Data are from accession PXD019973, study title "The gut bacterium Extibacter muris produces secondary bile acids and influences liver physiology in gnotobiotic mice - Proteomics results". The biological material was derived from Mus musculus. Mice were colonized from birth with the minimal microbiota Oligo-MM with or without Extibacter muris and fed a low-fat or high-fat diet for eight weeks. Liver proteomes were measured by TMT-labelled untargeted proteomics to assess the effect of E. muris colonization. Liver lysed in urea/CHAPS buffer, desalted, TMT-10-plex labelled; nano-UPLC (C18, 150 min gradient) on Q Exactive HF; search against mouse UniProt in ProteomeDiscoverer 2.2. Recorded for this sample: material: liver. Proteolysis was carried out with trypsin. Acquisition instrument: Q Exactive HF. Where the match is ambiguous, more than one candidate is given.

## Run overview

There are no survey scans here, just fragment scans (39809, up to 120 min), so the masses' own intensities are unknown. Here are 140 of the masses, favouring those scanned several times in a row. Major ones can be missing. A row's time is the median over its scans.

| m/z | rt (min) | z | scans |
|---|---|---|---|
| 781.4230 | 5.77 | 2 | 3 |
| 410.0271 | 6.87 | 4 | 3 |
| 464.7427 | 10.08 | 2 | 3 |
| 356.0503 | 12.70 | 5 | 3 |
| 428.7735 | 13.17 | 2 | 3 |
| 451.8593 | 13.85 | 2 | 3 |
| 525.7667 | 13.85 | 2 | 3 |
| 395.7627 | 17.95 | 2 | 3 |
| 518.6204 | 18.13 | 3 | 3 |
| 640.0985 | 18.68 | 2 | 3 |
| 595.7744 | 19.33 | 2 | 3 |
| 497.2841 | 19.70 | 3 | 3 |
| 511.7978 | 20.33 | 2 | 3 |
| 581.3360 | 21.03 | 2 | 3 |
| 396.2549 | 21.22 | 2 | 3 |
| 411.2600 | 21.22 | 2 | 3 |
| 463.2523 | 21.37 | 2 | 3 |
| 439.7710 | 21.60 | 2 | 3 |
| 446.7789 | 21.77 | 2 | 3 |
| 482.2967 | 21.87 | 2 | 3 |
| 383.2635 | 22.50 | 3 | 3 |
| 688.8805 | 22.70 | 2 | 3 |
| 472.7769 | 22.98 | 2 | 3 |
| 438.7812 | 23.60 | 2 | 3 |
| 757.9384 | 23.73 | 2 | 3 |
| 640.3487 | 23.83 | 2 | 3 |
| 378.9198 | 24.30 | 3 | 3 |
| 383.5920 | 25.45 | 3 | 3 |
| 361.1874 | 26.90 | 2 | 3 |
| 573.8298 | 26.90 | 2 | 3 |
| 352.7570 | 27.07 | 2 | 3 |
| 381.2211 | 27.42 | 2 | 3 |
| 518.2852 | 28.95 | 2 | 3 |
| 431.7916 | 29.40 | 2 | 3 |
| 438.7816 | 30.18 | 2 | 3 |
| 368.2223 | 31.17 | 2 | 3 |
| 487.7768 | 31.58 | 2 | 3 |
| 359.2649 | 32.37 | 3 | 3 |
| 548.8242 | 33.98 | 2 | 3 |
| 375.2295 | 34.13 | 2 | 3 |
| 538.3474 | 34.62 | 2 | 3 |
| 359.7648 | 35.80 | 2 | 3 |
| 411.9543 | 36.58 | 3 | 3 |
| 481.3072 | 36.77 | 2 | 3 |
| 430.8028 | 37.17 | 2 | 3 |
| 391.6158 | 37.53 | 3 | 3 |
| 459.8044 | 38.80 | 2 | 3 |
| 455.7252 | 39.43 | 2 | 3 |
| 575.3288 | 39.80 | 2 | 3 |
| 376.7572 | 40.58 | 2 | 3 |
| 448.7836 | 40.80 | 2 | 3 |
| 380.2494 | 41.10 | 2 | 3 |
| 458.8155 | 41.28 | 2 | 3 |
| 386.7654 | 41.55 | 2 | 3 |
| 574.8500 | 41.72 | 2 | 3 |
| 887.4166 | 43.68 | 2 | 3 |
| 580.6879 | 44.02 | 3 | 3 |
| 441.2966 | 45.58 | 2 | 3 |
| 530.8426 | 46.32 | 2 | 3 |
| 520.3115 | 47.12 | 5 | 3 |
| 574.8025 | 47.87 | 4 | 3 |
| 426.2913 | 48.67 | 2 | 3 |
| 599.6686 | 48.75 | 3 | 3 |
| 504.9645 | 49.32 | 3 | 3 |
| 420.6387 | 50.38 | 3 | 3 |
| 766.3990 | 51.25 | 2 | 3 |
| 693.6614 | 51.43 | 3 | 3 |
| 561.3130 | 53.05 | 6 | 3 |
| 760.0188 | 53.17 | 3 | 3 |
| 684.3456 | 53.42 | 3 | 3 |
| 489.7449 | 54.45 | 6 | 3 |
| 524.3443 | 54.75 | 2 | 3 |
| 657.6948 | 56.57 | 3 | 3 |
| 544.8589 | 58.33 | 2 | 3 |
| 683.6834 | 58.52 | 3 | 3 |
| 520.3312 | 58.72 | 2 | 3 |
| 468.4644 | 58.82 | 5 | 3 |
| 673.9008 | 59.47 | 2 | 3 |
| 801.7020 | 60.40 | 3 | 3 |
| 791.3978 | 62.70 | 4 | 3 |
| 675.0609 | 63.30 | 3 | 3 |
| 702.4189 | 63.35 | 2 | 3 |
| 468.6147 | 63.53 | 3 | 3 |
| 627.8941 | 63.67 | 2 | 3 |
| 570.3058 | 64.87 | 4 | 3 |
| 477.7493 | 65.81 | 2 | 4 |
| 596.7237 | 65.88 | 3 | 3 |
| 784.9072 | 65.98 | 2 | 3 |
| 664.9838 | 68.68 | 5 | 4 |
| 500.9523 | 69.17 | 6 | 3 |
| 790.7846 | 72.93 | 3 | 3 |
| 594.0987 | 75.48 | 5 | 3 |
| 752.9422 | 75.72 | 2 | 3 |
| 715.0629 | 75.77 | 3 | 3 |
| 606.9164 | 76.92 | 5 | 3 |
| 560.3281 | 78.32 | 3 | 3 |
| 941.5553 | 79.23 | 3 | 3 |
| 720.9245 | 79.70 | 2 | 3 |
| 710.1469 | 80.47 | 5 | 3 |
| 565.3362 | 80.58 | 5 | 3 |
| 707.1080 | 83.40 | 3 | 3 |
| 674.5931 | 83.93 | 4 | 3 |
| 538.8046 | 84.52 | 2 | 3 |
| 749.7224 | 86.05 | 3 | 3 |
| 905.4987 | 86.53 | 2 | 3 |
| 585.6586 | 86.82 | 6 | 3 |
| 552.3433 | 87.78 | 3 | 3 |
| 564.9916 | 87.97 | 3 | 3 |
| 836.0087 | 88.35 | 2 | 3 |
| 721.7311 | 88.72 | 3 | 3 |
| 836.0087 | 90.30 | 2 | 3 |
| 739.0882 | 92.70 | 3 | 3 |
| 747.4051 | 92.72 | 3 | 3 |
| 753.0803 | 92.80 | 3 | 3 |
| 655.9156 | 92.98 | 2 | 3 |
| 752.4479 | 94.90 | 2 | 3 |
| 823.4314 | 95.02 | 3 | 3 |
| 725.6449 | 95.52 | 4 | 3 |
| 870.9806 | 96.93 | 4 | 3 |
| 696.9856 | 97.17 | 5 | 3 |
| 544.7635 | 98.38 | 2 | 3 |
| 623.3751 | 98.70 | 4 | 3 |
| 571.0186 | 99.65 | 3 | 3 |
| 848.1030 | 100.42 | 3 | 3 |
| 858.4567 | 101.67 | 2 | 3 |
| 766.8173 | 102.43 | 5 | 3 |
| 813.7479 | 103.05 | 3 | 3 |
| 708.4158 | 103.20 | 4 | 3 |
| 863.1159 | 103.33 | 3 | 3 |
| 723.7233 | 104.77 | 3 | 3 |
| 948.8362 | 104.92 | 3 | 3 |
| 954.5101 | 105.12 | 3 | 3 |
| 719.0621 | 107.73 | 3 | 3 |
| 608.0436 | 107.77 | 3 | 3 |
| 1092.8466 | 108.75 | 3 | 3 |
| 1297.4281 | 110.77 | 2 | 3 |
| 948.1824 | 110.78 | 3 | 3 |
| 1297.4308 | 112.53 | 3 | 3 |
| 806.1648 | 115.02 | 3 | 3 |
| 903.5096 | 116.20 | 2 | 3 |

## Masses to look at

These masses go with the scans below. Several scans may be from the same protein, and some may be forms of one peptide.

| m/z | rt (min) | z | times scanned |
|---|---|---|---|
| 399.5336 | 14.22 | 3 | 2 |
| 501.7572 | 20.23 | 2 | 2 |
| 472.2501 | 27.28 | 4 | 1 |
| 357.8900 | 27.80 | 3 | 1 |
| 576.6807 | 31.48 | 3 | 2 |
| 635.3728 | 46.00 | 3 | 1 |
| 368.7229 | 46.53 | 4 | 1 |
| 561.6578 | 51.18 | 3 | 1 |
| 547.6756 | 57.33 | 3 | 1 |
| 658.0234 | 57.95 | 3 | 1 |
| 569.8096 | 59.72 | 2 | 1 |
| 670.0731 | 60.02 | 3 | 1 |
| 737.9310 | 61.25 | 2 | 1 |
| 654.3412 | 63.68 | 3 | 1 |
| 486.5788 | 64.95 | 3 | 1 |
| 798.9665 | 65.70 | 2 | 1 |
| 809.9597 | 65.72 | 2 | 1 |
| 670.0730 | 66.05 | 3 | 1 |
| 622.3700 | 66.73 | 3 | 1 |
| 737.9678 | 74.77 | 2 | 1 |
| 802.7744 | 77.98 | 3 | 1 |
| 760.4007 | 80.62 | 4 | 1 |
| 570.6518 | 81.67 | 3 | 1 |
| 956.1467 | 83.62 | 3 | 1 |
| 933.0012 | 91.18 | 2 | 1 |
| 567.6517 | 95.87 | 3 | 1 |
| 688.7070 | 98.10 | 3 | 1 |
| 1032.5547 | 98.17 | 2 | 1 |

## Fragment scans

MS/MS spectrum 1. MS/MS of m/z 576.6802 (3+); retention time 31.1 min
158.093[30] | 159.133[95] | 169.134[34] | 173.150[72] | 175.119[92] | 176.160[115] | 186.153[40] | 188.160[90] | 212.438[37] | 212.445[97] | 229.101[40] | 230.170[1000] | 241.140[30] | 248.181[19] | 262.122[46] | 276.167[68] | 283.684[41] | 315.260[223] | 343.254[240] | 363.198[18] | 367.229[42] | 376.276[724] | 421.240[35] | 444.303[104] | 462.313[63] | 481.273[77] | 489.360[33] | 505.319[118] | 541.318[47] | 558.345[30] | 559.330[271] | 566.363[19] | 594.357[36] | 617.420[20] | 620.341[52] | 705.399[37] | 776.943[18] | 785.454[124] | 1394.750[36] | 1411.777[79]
Top hit: [+229.1629]-HEEK[+229.1629]EQIK[+229.1629], almost certain, 98%
Assigned peaks:
mz,ion
376.28,y1
489.36,y2
617.42,y3
367.23,b1
620.34,b6²⁺
230.17,tag ion

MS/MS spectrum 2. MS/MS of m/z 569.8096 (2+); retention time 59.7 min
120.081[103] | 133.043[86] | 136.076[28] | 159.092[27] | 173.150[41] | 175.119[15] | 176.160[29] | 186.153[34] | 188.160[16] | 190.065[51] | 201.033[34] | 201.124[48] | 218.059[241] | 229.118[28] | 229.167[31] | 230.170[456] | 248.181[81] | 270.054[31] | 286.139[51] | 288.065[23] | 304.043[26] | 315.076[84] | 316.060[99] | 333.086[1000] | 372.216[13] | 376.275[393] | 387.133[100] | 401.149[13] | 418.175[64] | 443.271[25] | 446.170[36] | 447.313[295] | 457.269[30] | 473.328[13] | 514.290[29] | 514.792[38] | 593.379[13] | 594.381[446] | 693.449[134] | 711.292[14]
Top hit: C[+57.0215]GDLVFAK[+229.1629], almost certain, 99%
Assigned peaks:
mz,ion
376.28,y1
447.31,y2
594.38,y3
693.45,y4
218.06,b2
333.09,b3
446.17,b4
315.08,b3-H2O
133.04,a1
190.07,a2
418.18,a4
201.12,internal DL-CO
229.12,internal DL
286.14,internal GDL
120.08,imm(F)
230.17,tag ion

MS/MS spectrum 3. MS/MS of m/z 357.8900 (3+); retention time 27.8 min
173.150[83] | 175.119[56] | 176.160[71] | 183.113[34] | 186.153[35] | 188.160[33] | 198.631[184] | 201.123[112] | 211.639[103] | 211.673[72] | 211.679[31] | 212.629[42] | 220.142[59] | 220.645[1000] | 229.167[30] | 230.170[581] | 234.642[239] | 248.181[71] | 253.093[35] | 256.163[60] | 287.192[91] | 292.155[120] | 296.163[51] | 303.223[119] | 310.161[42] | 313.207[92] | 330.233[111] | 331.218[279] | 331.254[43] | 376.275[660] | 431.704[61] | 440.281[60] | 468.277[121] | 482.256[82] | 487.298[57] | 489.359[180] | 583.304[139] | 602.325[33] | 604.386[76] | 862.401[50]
Top hit: not identified

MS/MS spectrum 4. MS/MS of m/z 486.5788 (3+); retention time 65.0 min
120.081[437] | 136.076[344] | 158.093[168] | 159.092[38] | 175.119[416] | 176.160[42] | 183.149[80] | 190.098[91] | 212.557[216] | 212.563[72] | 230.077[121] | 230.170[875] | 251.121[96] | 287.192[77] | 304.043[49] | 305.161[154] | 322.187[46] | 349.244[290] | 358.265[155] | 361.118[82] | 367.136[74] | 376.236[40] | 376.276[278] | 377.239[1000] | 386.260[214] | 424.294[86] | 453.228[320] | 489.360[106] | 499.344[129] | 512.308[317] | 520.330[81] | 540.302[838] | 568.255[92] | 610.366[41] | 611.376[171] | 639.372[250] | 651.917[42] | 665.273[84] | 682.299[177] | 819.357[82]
Top hit: [+229.1629]-FYVHNDMFR, almost certain, 99%
Assigned peaks:
mz,ion
175.12,y1
322.19,y2
453.23,y3
568.26,y4
682.30,y5
819.36,y6
377.24,b1
540.30,b2
639.37,b3
158.09,y1-NH3
305.16,y2-NH3
665.27,y5-NH3
349.24,a1
512.31,a2
611.38,a3
230.08,internal ND
361.12,internal NDM
367.14,internal HND
120.08,imm(F)
136.08,imm(Y)
230.17,tag ion

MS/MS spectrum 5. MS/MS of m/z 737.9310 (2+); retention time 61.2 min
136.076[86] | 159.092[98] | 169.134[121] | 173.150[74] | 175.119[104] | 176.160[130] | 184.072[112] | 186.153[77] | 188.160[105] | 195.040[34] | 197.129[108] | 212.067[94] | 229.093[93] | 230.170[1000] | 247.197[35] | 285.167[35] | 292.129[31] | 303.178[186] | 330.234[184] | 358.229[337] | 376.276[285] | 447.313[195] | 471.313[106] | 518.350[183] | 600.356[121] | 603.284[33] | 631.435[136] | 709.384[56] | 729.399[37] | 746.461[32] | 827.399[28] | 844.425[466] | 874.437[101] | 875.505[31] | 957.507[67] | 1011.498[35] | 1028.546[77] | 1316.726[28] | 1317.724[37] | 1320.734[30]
Top hit: [+229.1629]-QLEEDIAAK[+229.1629], almost certain, 99%
Assigned peaks:
mz,ion
376.28,y1
447.31,y2
518.35,y3
631.44,y4
746.46,y5
875.51,y6
358.23,b1
471.31,b2
600.36,b3
729.40,b4
844.43,b5
957.51,b6
1028.55,b7
827.40,b5-NH3
330.23,a1
230.17,tag ion

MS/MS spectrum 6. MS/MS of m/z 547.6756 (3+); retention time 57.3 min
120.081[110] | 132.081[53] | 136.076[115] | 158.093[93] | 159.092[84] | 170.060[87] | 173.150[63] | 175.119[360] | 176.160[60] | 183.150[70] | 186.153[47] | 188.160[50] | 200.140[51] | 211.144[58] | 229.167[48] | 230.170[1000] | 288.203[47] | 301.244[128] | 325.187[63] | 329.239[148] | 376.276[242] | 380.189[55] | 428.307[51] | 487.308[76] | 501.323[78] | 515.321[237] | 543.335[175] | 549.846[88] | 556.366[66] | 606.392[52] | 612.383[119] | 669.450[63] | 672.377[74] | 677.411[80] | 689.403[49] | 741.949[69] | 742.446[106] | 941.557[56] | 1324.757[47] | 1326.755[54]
Top hit: [+229.1629]-VVDEK[+229.1629]PLNIR, almost certain, 99%
Assigned peaks:
mz,ion
175.12,y1
288.20,y2
612.38,y5
549.85,y7²⁺
329.24,b1
428.31,b2
543.34,b3
672.38,b4
677.41,b8²⁺
158.09,y1-NH3
301.24,a1
325.19,internal PLN
230.17,tag ion

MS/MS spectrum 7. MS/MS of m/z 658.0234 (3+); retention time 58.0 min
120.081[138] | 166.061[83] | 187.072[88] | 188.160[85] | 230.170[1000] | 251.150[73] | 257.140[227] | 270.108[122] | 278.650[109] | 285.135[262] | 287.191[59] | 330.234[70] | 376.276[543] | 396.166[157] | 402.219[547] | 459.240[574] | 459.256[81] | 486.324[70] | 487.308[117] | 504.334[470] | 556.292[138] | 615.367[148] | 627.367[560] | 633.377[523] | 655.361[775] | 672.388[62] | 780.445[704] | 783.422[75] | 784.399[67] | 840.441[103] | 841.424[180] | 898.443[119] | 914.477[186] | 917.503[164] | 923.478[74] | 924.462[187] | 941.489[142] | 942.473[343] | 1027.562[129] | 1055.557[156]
Top hit: [+229.1629]-GDGPVQ[+0.9840]GTIHFEQK[+229.1629], highly likely, 90%
Assigned peaks:
mz,ion
376.28,y1
504.33,y2
633.38,y3
780.45,y4
917.50,y5
459.26,y5²⁺
287.19,b1
402.22,b2
459.24,b3
556.29,b4
655.36,b5
784.40,b6
841.42,b7
942.47,b8
1055.56,b9
486.32,y2-H2O
487.31,y2-NH3
615.37,y3-H2O
924.46,b8-H2O
627.37,a5
914.48,a8
1027.56,a9
187.07,internal Q[+0.9840]G
251.15,internal IH
257.14,internal HF-CO
270.11,internal DGP
285.14,internal HF
120.08,imm(F)
230.17,tag ion

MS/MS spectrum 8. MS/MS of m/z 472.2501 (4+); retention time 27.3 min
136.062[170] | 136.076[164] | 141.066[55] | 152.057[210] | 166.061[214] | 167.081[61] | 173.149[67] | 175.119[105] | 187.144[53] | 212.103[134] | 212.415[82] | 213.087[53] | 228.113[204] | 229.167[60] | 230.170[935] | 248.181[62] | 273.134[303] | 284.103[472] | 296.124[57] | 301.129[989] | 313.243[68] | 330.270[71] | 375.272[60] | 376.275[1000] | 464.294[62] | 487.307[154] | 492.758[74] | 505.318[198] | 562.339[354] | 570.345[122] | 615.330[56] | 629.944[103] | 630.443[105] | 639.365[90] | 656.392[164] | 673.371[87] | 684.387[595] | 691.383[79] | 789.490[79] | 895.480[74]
Top hit: YHPDK[+229.1629]NPNEGEK[+229.1629], almost certain, 99%
Assigned peaks:
mz,ion
376.28,y1
505.32,y2
562.34,y3
691.38,y4
301.13,b2
492.76,b6²⁺
487.31,y2-H2O
673.37,y4-H2O
273.13,a2
212.10,internal NP
213.09,internal PD
570.35,internal PDK[+229.1629]
684.39,internal PDK[+229.1629]N
895.48,internal PDK[+229.1629]NPN
136.08,imm(Y)
230.17,tag ion

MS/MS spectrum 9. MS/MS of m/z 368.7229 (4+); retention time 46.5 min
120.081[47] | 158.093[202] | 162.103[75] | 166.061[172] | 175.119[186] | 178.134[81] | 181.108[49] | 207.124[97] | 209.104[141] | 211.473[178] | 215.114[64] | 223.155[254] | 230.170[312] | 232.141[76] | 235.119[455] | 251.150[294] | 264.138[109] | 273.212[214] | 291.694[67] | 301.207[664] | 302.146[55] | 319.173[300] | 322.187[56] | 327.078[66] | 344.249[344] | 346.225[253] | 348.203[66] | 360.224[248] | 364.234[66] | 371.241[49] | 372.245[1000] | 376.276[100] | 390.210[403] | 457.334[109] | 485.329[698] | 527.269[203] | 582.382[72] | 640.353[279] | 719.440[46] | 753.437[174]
Top hit: [+229.1629]-AALPHLLHASGR, almost certain, 99%
Assigned peaks:
mz,ion
175.12,y1
232.14,y2
319.17,y3
390.21,y4
527.27,y5
264.14,y5²⁺
640.35,y6
753.44,y7
301.21,b1
372.25,b2
485.33,b3
582.38,b4
719.44,b5
360.22,b5²⁺
158.09,y1-NH3
215.11,y2-NH3
302.15,y3-NH3
273.21,a1
344.25,a2
457.33,a3
181.11,internal HA-CO
207.12,internal PH-CO
209.10,internal HA
223.16,internal HL-CO
235.12,internal PH
251.15,internal HL
322.19,internal LHA
348.20,internal LPH
364.23,internal HLL
230.17,tag ion

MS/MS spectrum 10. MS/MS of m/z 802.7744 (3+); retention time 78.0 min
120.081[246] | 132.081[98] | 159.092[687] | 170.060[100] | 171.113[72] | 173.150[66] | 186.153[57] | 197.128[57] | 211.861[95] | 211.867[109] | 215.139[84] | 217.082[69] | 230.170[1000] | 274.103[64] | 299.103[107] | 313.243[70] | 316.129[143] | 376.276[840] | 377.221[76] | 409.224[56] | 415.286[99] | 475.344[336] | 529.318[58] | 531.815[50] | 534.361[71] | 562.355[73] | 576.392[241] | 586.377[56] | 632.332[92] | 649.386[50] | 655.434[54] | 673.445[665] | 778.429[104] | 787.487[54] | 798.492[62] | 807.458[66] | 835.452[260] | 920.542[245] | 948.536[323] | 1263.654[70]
Top hit: K[+229.1629]GFSEGLWEIENNPTVK[+229.1629], highly likely, 95% or [+229.1629]-KGFSEGLWEIENNPTVK[+229.1629], less likely, 5%
Localization is not certain.
Assigned peaks, taking the likeliest candidate:
mz,ion
376.28,y1
475.34,y2
576.39,y3
673.45,y4
787.49,y5
415.29,b2
562.36,b3
649.39,b4
778.43,b5
835.45,b6
948.54,b7
1263.65,b9
632.33,b9²⁺
655.43,y4-H2O
409.22,b6-H2O²⁺
534.36,a3
807.46,a6
920.54,a7
171.11,internal GL
217.08,internal SE
274.10,internal SEG
316.13,internal WE
120.08,imm(F)
159.09,imm(W)
230.17,tag ion

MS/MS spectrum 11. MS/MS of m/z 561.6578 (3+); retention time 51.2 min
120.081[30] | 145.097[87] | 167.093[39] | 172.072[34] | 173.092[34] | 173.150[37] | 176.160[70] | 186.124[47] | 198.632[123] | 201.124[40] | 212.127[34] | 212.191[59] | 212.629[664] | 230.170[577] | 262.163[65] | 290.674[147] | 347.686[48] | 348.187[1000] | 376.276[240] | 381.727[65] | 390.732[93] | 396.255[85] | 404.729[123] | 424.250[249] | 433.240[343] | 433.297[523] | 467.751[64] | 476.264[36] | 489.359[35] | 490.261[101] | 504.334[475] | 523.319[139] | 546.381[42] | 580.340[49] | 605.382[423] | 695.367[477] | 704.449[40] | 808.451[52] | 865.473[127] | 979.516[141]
Top hit: [+229.1629]-H[+57.0215]VGDLGNVTAGK[+229.1629], highly likely, 90%
Assigned peaks:
mz,ion
376.28,y1
433.30,y2
504.33,y3
605.38,y4
704.45,y5
424.25,b1
212.63,b1²⁺
523.32,b2
262.16,b2²⁺
580.34,b3
290.67,b3²⁺
695.37,b4
348.19,b4²⁺
808.45,b5
404.73,b5²⁺
865.47,b6
433.24,b6²⁺
979.52,b7
490.26,b7²⁺
396.26,a1
145.10,internal TA-CO
172.07,internal GN
173.09,internal TA
201.12,internal VT
230.17,tag ion

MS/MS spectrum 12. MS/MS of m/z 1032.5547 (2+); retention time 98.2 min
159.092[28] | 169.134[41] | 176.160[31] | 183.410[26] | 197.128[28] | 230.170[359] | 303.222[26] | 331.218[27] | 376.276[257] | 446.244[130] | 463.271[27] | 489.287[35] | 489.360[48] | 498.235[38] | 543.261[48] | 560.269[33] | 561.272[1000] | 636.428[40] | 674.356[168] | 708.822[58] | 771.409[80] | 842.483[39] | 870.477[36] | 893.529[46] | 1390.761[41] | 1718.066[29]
Top hit: [+229.1629]-TDDIPVWDQEFLK[+229.1629], almost certain, 99%
Assigned peaks:
mz,ion
376.28,y1
489.36,y2
636.43,y3
893.53,y5
1390.76,y9
331.22,b1
446.24,b2
561.27,b3
674.36,b4
771.41,b5
870.48,b6
543.26,b3-H2O
303.22,a1
842.48,a6
169.13,internal PV-CO
197.13,internal PV
498.24,internal PVWD
159.09,imm(W)
230.17,tag ion

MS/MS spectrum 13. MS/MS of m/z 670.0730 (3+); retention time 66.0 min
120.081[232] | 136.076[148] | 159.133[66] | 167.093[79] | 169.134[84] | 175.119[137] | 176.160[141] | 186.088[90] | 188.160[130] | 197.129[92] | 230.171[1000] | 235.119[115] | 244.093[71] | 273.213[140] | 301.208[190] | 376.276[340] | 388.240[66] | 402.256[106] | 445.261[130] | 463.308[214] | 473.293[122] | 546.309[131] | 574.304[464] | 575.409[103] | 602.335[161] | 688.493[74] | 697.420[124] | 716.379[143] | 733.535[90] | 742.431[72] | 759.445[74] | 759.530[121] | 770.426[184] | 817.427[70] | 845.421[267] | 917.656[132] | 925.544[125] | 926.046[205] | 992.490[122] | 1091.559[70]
Top hit: [+229.1629]-ATAENEFVALK[+229.1629]K[+229.1629], almost certain, 98%
Assigned peaks:
mz,ion
376.28,y1
733.54,y2
917.66,y4
301.21,b1
402.26,b2
473.29,b3
602.34,b4
716.38,b5
845.42,b6
992.49,b7
1091.56,b8
273.21,a1
817.43,a6
120.08,imm(F)
230.17,tag ion

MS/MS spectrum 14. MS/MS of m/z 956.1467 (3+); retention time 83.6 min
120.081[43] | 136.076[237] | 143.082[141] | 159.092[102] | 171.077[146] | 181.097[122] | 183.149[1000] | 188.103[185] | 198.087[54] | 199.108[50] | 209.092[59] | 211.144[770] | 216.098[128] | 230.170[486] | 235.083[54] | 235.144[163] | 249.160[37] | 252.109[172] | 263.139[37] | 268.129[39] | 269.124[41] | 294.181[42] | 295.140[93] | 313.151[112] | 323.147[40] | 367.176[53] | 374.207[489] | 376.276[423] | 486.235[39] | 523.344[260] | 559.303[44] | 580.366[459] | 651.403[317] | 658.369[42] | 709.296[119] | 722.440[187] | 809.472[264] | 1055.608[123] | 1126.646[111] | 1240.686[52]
Top hit: unidentified

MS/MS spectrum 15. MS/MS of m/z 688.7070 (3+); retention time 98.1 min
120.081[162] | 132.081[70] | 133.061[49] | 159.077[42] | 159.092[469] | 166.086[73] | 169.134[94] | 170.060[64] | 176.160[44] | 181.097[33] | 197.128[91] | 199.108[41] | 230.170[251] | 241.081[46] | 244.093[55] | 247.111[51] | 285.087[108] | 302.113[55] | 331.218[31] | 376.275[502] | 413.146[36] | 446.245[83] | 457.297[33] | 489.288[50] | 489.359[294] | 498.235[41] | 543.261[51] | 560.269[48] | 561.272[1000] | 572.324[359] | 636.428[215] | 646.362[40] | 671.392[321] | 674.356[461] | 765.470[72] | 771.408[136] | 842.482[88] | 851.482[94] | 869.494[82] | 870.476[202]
The same neutral mass as scan 12, in a different charge state and at about the same time. Recurring here: that scan's b2, b3, b4, b5, b6, y1, y2 and y3.
Top hit: [+229.1629]-TDDIPVWDQEFLK[+229.1629], almost certain, 99%
Assigned peaks:
mz,ion
376.28,y1
489.36,y2
636.43,y3
765.47,y4
331.22,b1
446.25,b2
561.27,b3
674.36,b4
771.41,b5
870.48,b6
543.26,b3-H2O
646.36,a4
842.48,a6
169.13,internal PV-CO
197.13,internal PV
244.09,internal DQ
302.11,internal WD
498.24,internal PVWD
120.08,imm(F)
159.09,imm(W)
230.17,tag ion

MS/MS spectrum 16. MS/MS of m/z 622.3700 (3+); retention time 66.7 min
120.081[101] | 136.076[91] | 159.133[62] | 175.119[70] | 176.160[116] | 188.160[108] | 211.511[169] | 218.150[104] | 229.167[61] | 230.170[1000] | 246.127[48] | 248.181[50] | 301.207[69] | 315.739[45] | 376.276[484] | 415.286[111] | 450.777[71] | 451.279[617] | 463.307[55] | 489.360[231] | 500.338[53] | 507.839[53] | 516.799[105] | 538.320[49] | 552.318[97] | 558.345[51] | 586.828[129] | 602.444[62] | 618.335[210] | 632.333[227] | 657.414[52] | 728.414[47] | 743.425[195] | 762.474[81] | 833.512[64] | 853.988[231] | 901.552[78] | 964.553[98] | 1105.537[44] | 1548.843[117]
Top hit: [+229.1629]-AK[+229.1629]QDMAC[+57.0215]LLK[+229.1629], almost certain, 99%
Assigned peaks:
mz,ion
376.28,y1
489.36,y2
602.44,y3
762.47,y4
833.51,y5
964.55,y6
301.21,b1
901.55,b4
451.28,b4²⁺
516.80,b5²⁺
552.32,b6²⁺
632.33,b7²⁺
230.17,tag ion

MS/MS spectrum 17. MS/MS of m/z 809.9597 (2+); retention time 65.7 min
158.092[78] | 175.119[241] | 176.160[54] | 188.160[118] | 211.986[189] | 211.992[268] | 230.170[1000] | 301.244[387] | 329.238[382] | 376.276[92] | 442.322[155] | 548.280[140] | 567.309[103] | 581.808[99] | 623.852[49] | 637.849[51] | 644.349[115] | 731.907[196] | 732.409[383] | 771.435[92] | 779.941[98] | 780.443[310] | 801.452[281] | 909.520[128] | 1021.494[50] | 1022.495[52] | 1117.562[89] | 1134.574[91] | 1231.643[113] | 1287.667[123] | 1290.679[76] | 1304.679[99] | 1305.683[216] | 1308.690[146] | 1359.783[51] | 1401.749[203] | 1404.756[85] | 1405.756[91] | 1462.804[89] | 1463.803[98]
Top hit: [+229.1629]-VISLSGEHSIIGR with a sodium ion in place of a proton (+21.982 Da); the site is not settled, about even, 40%
Assigned peaks:
mz,ion
175.12,y1
1290.68,y12
329.24,b1
442.32,b2
637.85,b10²⁺
158.09,y1-NH3
301.24,a1
801.45,p-NH3²⁺
230.17,tag ion

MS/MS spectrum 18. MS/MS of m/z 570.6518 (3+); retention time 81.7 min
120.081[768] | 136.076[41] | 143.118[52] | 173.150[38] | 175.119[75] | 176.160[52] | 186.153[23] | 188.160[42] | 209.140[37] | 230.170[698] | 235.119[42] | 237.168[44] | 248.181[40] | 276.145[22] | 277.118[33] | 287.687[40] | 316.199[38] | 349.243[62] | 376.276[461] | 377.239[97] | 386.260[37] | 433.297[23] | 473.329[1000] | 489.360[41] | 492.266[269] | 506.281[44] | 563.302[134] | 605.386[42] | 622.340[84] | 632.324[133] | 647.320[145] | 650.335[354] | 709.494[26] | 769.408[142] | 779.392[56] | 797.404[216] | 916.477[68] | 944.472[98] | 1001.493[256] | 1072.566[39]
Top hit: [+229.1629]-FDASFFGVHPK[+229.1629], almost certain, 99%
Assigned peaks:
mz,ion
376.28,y1
473.33,y2
237.17,y2²⁺
377.24,b1
492.27,b2
563.30,b3
650.34,b4
797.40,b5
944.47,b6
1001.49,b7
632.32,b4-H2O
779.39,b5-H2O
349.24,a1
622.34,a4
769.41,a5
916.48,a6
235.12,internal HP
120.08,imm(F)
230.17,tag ion

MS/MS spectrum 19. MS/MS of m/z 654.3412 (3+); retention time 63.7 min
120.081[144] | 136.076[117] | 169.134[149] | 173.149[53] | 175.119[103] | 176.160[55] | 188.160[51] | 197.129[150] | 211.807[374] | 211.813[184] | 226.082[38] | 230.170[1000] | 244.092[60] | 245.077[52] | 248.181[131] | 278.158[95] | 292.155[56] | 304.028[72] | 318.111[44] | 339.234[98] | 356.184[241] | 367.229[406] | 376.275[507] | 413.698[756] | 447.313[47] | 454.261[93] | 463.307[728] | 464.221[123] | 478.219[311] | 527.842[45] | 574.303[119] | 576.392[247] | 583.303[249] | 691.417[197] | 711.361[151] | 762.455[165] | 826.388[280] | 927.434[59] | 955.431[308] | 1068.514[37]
Top hit: [+229.1629]-HSEQDELMADISK[+229.1629], almost certain, 99%
Assigned peaks:
mz,ion
376.28,y1
463.31,y2
576.39,y3
691.42,y4
762.46,y5
367.23,b1
454.26,b2
583.30,b3
292.16,b3²⁺
711.36,b4
356.18,b4²⁺
826.39,b5
413.70,b5²⁺
955.43,b6
478.22,b6²⁺
1068.51,b7
339.23,a1
927.43,a6
244.09,internal QD
245.08,internal DE
318.11,internal MAD
230.17,tag ion

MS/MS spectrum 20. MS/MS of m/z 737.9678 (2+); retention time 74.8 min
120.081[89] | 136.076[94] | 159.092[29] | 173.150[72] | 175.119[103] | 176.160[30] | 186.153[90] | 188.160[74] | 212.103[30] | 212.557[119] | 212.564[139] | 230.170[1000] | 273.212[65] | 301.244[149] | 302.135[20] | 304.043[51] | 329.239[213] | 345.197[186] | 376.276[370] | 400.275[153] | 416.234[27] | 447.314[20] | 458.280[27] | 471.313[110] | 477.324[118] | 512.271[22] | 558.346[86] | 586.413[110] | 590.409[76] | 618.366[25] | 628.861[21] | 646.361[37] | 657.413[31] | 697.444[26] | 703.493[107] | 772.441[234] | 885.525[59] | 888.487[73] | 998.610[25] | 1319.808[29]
Top hit: [+229.1629]-VAASVDLITK[+229.1629], almost certain, 99%
Assigned peaks:
mz,ion
376.28,y1
477.32,y2
590.41,y3
703.49,y4
329.24,b1
400.28,b2
471.31,b3
558.35,b4
657.41,b5
772.44,b6
885.53,b7
998.61,b8
301.24,a1
302.14,internal SVD
230.17,tag ion

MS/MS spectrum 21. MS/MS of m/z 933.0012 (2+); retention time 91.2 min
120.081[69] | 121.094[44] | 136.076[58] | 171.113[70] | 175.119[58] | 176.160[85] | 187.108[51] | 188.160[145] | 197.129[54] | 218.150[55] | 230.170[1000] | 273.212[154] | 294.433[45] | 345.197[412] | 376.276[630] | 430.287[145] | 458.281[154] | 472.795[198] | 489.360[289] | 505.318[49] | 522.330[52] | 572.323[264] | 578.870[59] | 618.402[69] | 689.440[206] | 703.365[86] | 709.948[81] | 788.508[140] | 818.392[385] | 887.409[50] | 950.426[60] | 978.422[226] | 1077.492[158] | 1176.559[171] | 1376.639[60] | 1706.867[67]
Top hit: [+229.1629]-DLNMDC[+57.0215]VVAEIK[+229.1629], almost certain, 99%
Assigned peaks:
mz,ion
376.28,y1
489.36,y2
618.40,y3
689.44,y4
788.51,y5
345.20,b1
458.28,b2
572.32,b3
703.37,b4
818.39,b5
978.42,b6
1077.49,b7
1176.56,b8
1376.64,b10
430.29,a2
950.43,a6
171.11,internal VA
230.17,tag ion

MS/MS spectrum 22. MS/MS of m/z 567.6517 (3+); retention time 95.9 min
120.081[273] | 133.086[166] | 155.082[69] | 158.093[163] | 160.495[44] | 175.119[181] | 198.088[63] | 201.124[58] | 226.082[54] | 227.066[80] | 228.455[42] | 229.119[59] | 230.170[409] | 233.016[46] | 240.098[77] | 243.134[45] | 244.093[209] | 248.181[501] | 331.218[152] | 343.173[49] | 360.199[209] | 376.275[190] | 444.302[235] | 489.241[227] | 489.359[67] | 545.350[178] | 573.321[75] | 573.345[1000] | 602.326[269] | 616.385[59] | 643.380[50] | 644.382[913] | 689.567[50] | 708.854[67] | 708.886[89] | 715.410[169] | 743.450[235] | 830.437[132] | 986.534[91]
Top hit: [+229.1629]-TLEAVQDLLEQGR, almost certain, 99%
Assigned peaks:
mz,ion
175.12,y1
360.20,y3
489.24,y4
602.33,y5
715.41,y6
830.44,y7
331.22,b1
444.30,b2
573.35,b3
644.38,b4
743.45,b5
986.53,b7
158.09,y1-NH3
343.17,y3-NH3
545.35,a3
616.39,a4
201.12,internal DL-CO
229.12,internal DL
243.13,internal LE
244.09,internal QD
230.17,tag ion

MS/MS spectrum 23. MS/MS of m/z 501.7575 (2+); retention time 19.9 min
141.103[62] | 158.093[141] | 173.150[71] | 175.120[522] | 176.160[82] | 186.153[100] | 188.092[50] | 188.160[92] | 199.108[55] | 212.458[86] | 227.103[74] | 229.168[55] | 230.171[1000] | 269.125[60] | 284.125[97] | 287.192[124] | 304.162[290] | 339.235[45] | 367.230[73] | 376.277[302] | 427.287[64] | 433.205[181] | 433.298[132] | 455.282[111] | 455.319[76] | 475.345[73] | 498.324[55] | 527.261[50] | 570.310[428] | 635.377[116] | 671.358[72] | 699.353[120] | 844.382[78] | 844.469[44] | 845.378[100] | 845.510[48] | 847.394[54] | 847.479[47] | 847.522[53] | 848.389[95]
Top hit: [+229.1629]-GPADEER, almost certain, 98%
Assigned peaks:
mz,ion
175.12,y1
304.16,y2
433.21,y3
287.19,b1
455.28,b3
570.31,b4
699.35,b5
158.09,y1-NH3
427.29,a3
671.36,a5
284.13,internal PAD
230.17,tag ion

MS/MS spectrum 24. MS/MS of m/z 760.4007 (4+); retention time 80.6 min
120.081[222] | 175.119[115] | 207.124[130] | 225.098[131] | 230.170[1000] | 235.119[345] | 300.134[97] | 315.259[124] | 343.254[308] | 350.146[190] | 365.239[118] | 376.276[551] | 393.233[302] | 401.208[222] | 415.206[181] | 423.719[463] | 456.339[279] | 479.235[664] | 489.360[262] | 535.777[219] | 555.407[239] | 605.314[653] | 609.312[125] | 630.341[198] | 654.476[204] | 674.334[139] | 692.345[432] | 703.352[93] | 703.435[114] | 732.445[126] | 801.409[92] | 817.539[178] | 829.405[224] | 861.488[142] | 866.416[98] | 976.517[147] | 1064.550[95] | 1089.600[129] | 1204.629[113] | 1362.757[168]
Top hit: [+229.1629]-YPDSHQLFVGNLPHDIDENELK[+229.1629], highly likely, 90%
Assigned peaks:
mz,ion
376.28,y1
489.36,y2
732.45,y4
861.49,y5
976.52,y6
1089.60,y7
1204.63,y8
393.23,b1
605.31,b3
692.35,b4
829.41,b5
415.21,b5²⁺
479.24,b6²⁺
535.78,b7²⁺
609.31,b8²⁺
674.33,b4-H2O
365.24,a1
801.41,a5
207.12,internal PH-CO
225.10,internal SH
235.12,internal PH
350.15,internal PHD
120.08,imm(F)
230.17,tag ion

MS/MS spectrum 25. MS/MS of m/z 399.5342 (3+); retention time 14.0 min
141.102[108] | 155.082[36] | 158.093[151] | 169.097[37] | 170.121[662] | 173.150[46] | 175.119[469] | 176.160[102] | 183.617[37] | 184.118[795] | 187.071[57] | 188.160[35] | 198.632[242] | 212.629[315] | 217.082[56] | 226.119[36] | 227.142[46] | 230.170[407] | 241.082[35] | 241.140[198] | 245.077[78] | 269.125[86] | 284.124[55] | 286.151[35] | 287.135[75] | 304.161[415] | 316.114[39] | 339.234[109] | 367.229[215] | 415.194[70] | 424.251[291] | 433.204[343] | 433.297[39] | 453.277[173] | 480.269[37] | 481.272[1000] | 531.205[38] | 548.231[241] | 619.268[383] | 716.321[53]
Against scan 23, the neutral mass is about 194.08 Da heavier. The peaks in common include that scan's y1, y2 and y3. Shifted by that mass: scan 23's b1 to 481.27 (b3 here).
Top hit: [+229.1629]-HGGPADEER, almost certain, 99%
Assigned peaks:
mz,ion
175.12,y1
304.16,y2
433.20,y3
548.23,y4
619.27,y5
716.32,y6
367.23,b1
184.12,b1²⁺
424.25,b2
212.63,b2²⁺
481.27,b3
241.14,b3²⁺
158.09,y1-NH3
286.15,y2-H2O
287.14,y2-NH3
415.19,y3-H2O
531.21,y4-NH3
339.23,a1
453.28,a3
141.10,internal PA-CO
155.08,internal GP
169.10,internal PA
187.07,internal AD
217.08,internal DE-CO
226.12,internal GPA
245.08,internal DE
284.12,internal PAD
316.11,internal ADE
230.17,tag ion

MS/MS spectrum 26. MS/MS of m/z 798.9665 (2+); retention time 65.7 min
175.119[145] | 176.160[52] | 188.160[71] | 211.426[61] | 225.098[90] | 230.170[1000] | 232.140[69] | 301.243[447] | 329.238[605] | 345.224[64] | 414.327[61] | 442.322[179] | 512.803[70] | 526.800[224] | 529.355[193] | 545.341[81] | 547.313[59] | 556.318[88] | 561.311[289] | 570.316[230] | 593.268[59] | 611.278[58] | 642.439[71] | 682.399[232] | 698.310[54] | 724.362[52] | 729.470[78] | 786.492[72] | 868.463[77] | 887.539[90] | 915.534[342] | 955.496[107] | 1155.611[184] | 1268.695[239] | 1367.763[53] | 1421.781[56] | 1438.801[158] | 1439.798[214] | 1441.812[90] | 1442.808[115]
Top hit: [+229.1629]-VISLSGEHSIIGR, almost certain, 99%
Assigned peaks:
mz,ion
175.12,y1
232.14,y2
345.22,y3
545.34,y5
682.40,y6
868.46,y8
955.50,y9
1155.61,y11
1268.70,y12
329.24,b1
442.32,b2
529.36,b3
642.44,b4
729.47,b5
786.49,b6
915.53,b7
526.80,b8²⁺
570.32,b9²⁺
561.31,b9-H2O²⁺
301.24,a1
414.33,a2
887.54,a7
225.10,internal HS
230.17,tag ion

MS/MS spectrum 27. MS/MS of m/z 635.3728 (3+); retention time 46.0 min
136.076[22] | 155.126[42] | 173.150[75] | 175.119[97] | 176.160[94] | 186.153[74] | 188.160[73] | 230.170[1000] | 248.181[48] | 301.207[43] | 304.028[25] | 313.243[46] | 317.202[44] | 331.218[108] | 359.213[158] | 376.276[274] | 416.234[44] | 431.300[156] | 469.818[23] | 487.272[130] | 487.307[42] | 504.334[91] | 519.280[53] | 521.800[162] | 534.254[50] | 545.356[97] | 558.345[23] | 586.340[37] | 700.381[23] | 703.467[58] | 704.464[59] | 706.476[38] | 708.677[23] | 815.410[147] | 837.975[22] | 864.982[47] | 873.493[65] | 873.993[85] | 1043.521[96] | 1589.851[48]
Top hit: [+229.1629]-EQVNDLDK[+229.1629]QK[+229.1629], almost certain, 99%
Assigned peaks:
mz,ion
376.28,y1
504.33,y2
431.30,y3²⁺
545.36,y5²⁺
359.21,b1
487.27,b2
586.34,b3
700.38,b4
815.41,b5
1043.52,b7
487.31,y2-NH3
331.22,a1
558.35,a3
230.17,tag ion

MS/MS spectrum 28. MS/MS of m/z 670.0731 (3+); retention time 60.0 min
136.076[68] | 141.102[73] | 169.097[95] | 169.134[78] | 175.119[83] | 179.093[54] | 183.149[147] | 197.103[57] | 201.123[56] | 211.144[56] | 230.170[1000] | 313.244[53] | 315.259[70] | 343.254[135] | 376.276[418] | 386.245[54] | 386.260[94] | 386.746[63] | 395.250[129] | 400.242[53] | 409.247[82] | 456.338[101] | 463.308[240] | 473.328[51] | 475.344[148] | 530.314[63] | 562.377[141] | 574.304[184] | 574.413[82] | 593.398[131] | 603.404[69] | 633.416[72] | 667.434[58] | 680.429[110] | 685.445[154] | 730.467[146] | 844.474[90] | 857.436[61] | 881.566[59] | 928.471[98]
Top hit: [+229.1629]-ILHSHISDTSIVVK[+229.1629] via the M+1 peak, highly likely, 95%
Assigned peaks:
mz,ion
376.28,y1
475.34,y2
574.41,y3
343.25,b1
456.34,b2
593.40,b3
680.43,b4
409.25,b5²⁺
530.31,y8-H2O²⁺
400.24,b5-H2O²⁺
315.26,a1
230.17,tag ion

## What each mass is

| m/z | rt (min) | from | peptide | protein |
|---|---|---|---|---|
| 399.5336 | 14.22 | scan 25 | [+229.1629]-HGGPADEER | Sod1 |
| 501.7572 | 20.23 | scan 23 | [+229.1629]-GPADEER | Sod1 |
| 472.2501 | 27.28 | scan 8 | YHPDK[+229.1629]NPNEGEK[+229.1629] | Dnaja1 |
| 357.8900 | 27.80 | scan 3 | no label | - |
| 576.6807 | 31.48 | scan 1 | [+229.1629]-HEEK[+229.1629]EQIK[+229.1629] | Krt81 (or a close relative), a contaminant |
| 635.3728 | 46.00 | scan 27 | [+229.1629]-EQVNDLDK[+229.1629]QK[+229.1629] | Mia2 |
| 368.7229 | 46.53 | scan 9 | [+229.1629]-AALPHLLHASGR | Fasn |
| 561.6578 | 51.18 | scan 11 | [+229.1629]-H[+57.0215]VGDLGNVTAGK[+229.1629] | Sod1 |
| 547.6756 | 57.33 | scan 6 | [+229.1629]-VVDEK[+229.1629]PLNIR | Acin1 |
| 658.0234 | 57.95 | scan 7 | [+229.1629]-GDGPVQ[+0.9840]GTIHFEQK[+229.1629] | Sod1 |
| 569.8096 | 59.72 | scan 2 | C[+57.0215]GDLVFAK[+229.1629] | Hdgf |
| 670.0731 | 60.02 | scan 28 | [+229.1629]-ILHSHISDTSIVVK[+229.1629] via the M+1 peak | Krt81 (or a close relative), a contaminant |
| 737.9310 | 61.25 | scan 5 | [+229.1629]-QLEEDIAAK[+229.1629] | Tpm1 |
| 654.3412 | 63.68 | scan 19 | [+229.1629]-HSEQDELMADISK[+229.1629] | Mia2 |
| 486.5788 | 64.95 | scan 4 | [+229.1629]-FYVHNDMFR | G3bp2 |
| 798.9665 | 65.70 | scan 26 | [+229.1629]-VISLSGEHSIIGR | Sod1 |
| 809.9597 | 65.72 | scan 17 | [+229.1629]-VISLSGEHSIIGR and a sodium ion in place of a proton (+21.982 Da), position not fixed by the fragments (only a guess) | Sod1, if the peptide is right |
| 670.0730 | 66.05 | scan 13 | [+229.1629]-ATAENEFVALK[+229.1629]K[+229.1629] | Krt81 (or a close relative), a contaminant |
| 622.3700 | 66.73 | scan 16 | [+229.1629]-AK[+229.1629]QDMAC[+57.0215]LLK[+229.1629] | Krt81 (or a close relative), a contaminant |
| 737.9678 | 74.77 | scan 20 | [+229.1629]-VAASVDLITK[+229.1629] | Fasn |
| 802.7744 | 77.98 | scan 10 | K[+229.1629]GFSEGLWEIENNPTVK[+229.1629] (site uncertain) | Hdgf |
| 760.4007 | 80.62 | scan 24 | [+229.1629]-YPDSHQLFVGNLPHDIDENELK[+229.1629] | G3bp2 |
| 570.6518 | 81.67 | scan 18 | [+229.1629]-FDASFFGVHPK[+229.1629] | Fasn |
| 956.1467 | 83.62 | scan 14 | no label | - |
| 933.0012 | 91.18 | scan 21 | [+229.1629]-DLNMDC[+57.0215]VVAEIK[+229.1629] | Krt81 (or a close relative), a contaminant |
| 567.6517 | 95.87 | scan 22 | [+229.1629]-TLEAVQDLLEQGR | Fasn |
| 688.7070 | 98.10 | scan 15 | [+229.1629]-TDDIPVWDQEFLK[+229.1629] | Skp1 |
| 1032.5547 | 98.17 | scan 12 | [+229.1629]-TDDIPVWDQEFLK[+229.1629] | Skp1 |

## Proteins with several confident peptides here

- Scans 1, 13, 16, 21 and 28: 5 peptides of Keratin, type II cuticular Hb1 (Krt81, Q9ERE2), a common contaminant. These scans cover residues 104-111, 202-213, 249-262, 268-279 and 378-387 of its 481 residues. Each could also come from a close relative.
- Scans 2 and 10: 2 peptides of Hepatoma-derived growth factor (Hdgf, P51859). These scans cover residues 12-19 and 80-96 of its 237 residues.
- Scans 4 and 24: 2 peptides of Ras GTPase-activating protein-binding protein 2 (G3bp2, P97379). These scans cover residues 124-132 and 327-348 of its 482 residues.
- Scans 7, 11, 23, 25 and 26: 5 peptides of Superoxide dismutase [Cu-Zn] (Sod1, P08228). These scans cover residues 11-24, 72-92 and 104-116 of its 154 residues. Scan 17 may belong here too.
- Scans 9, 18, 20 and 22: 4 peptides of Fatty acid synthase (Fasn, P19096). These scans cover residues 60-70, 418-442 and 2390-2399 of its 2504 residues.
- Scans 19 and 27: 2 peptides of Melanoma inhibitory activity protein 2 (Mia2, Q91ZV0). These scans cover residues 756-768 and 831-840 of its 1396 residues.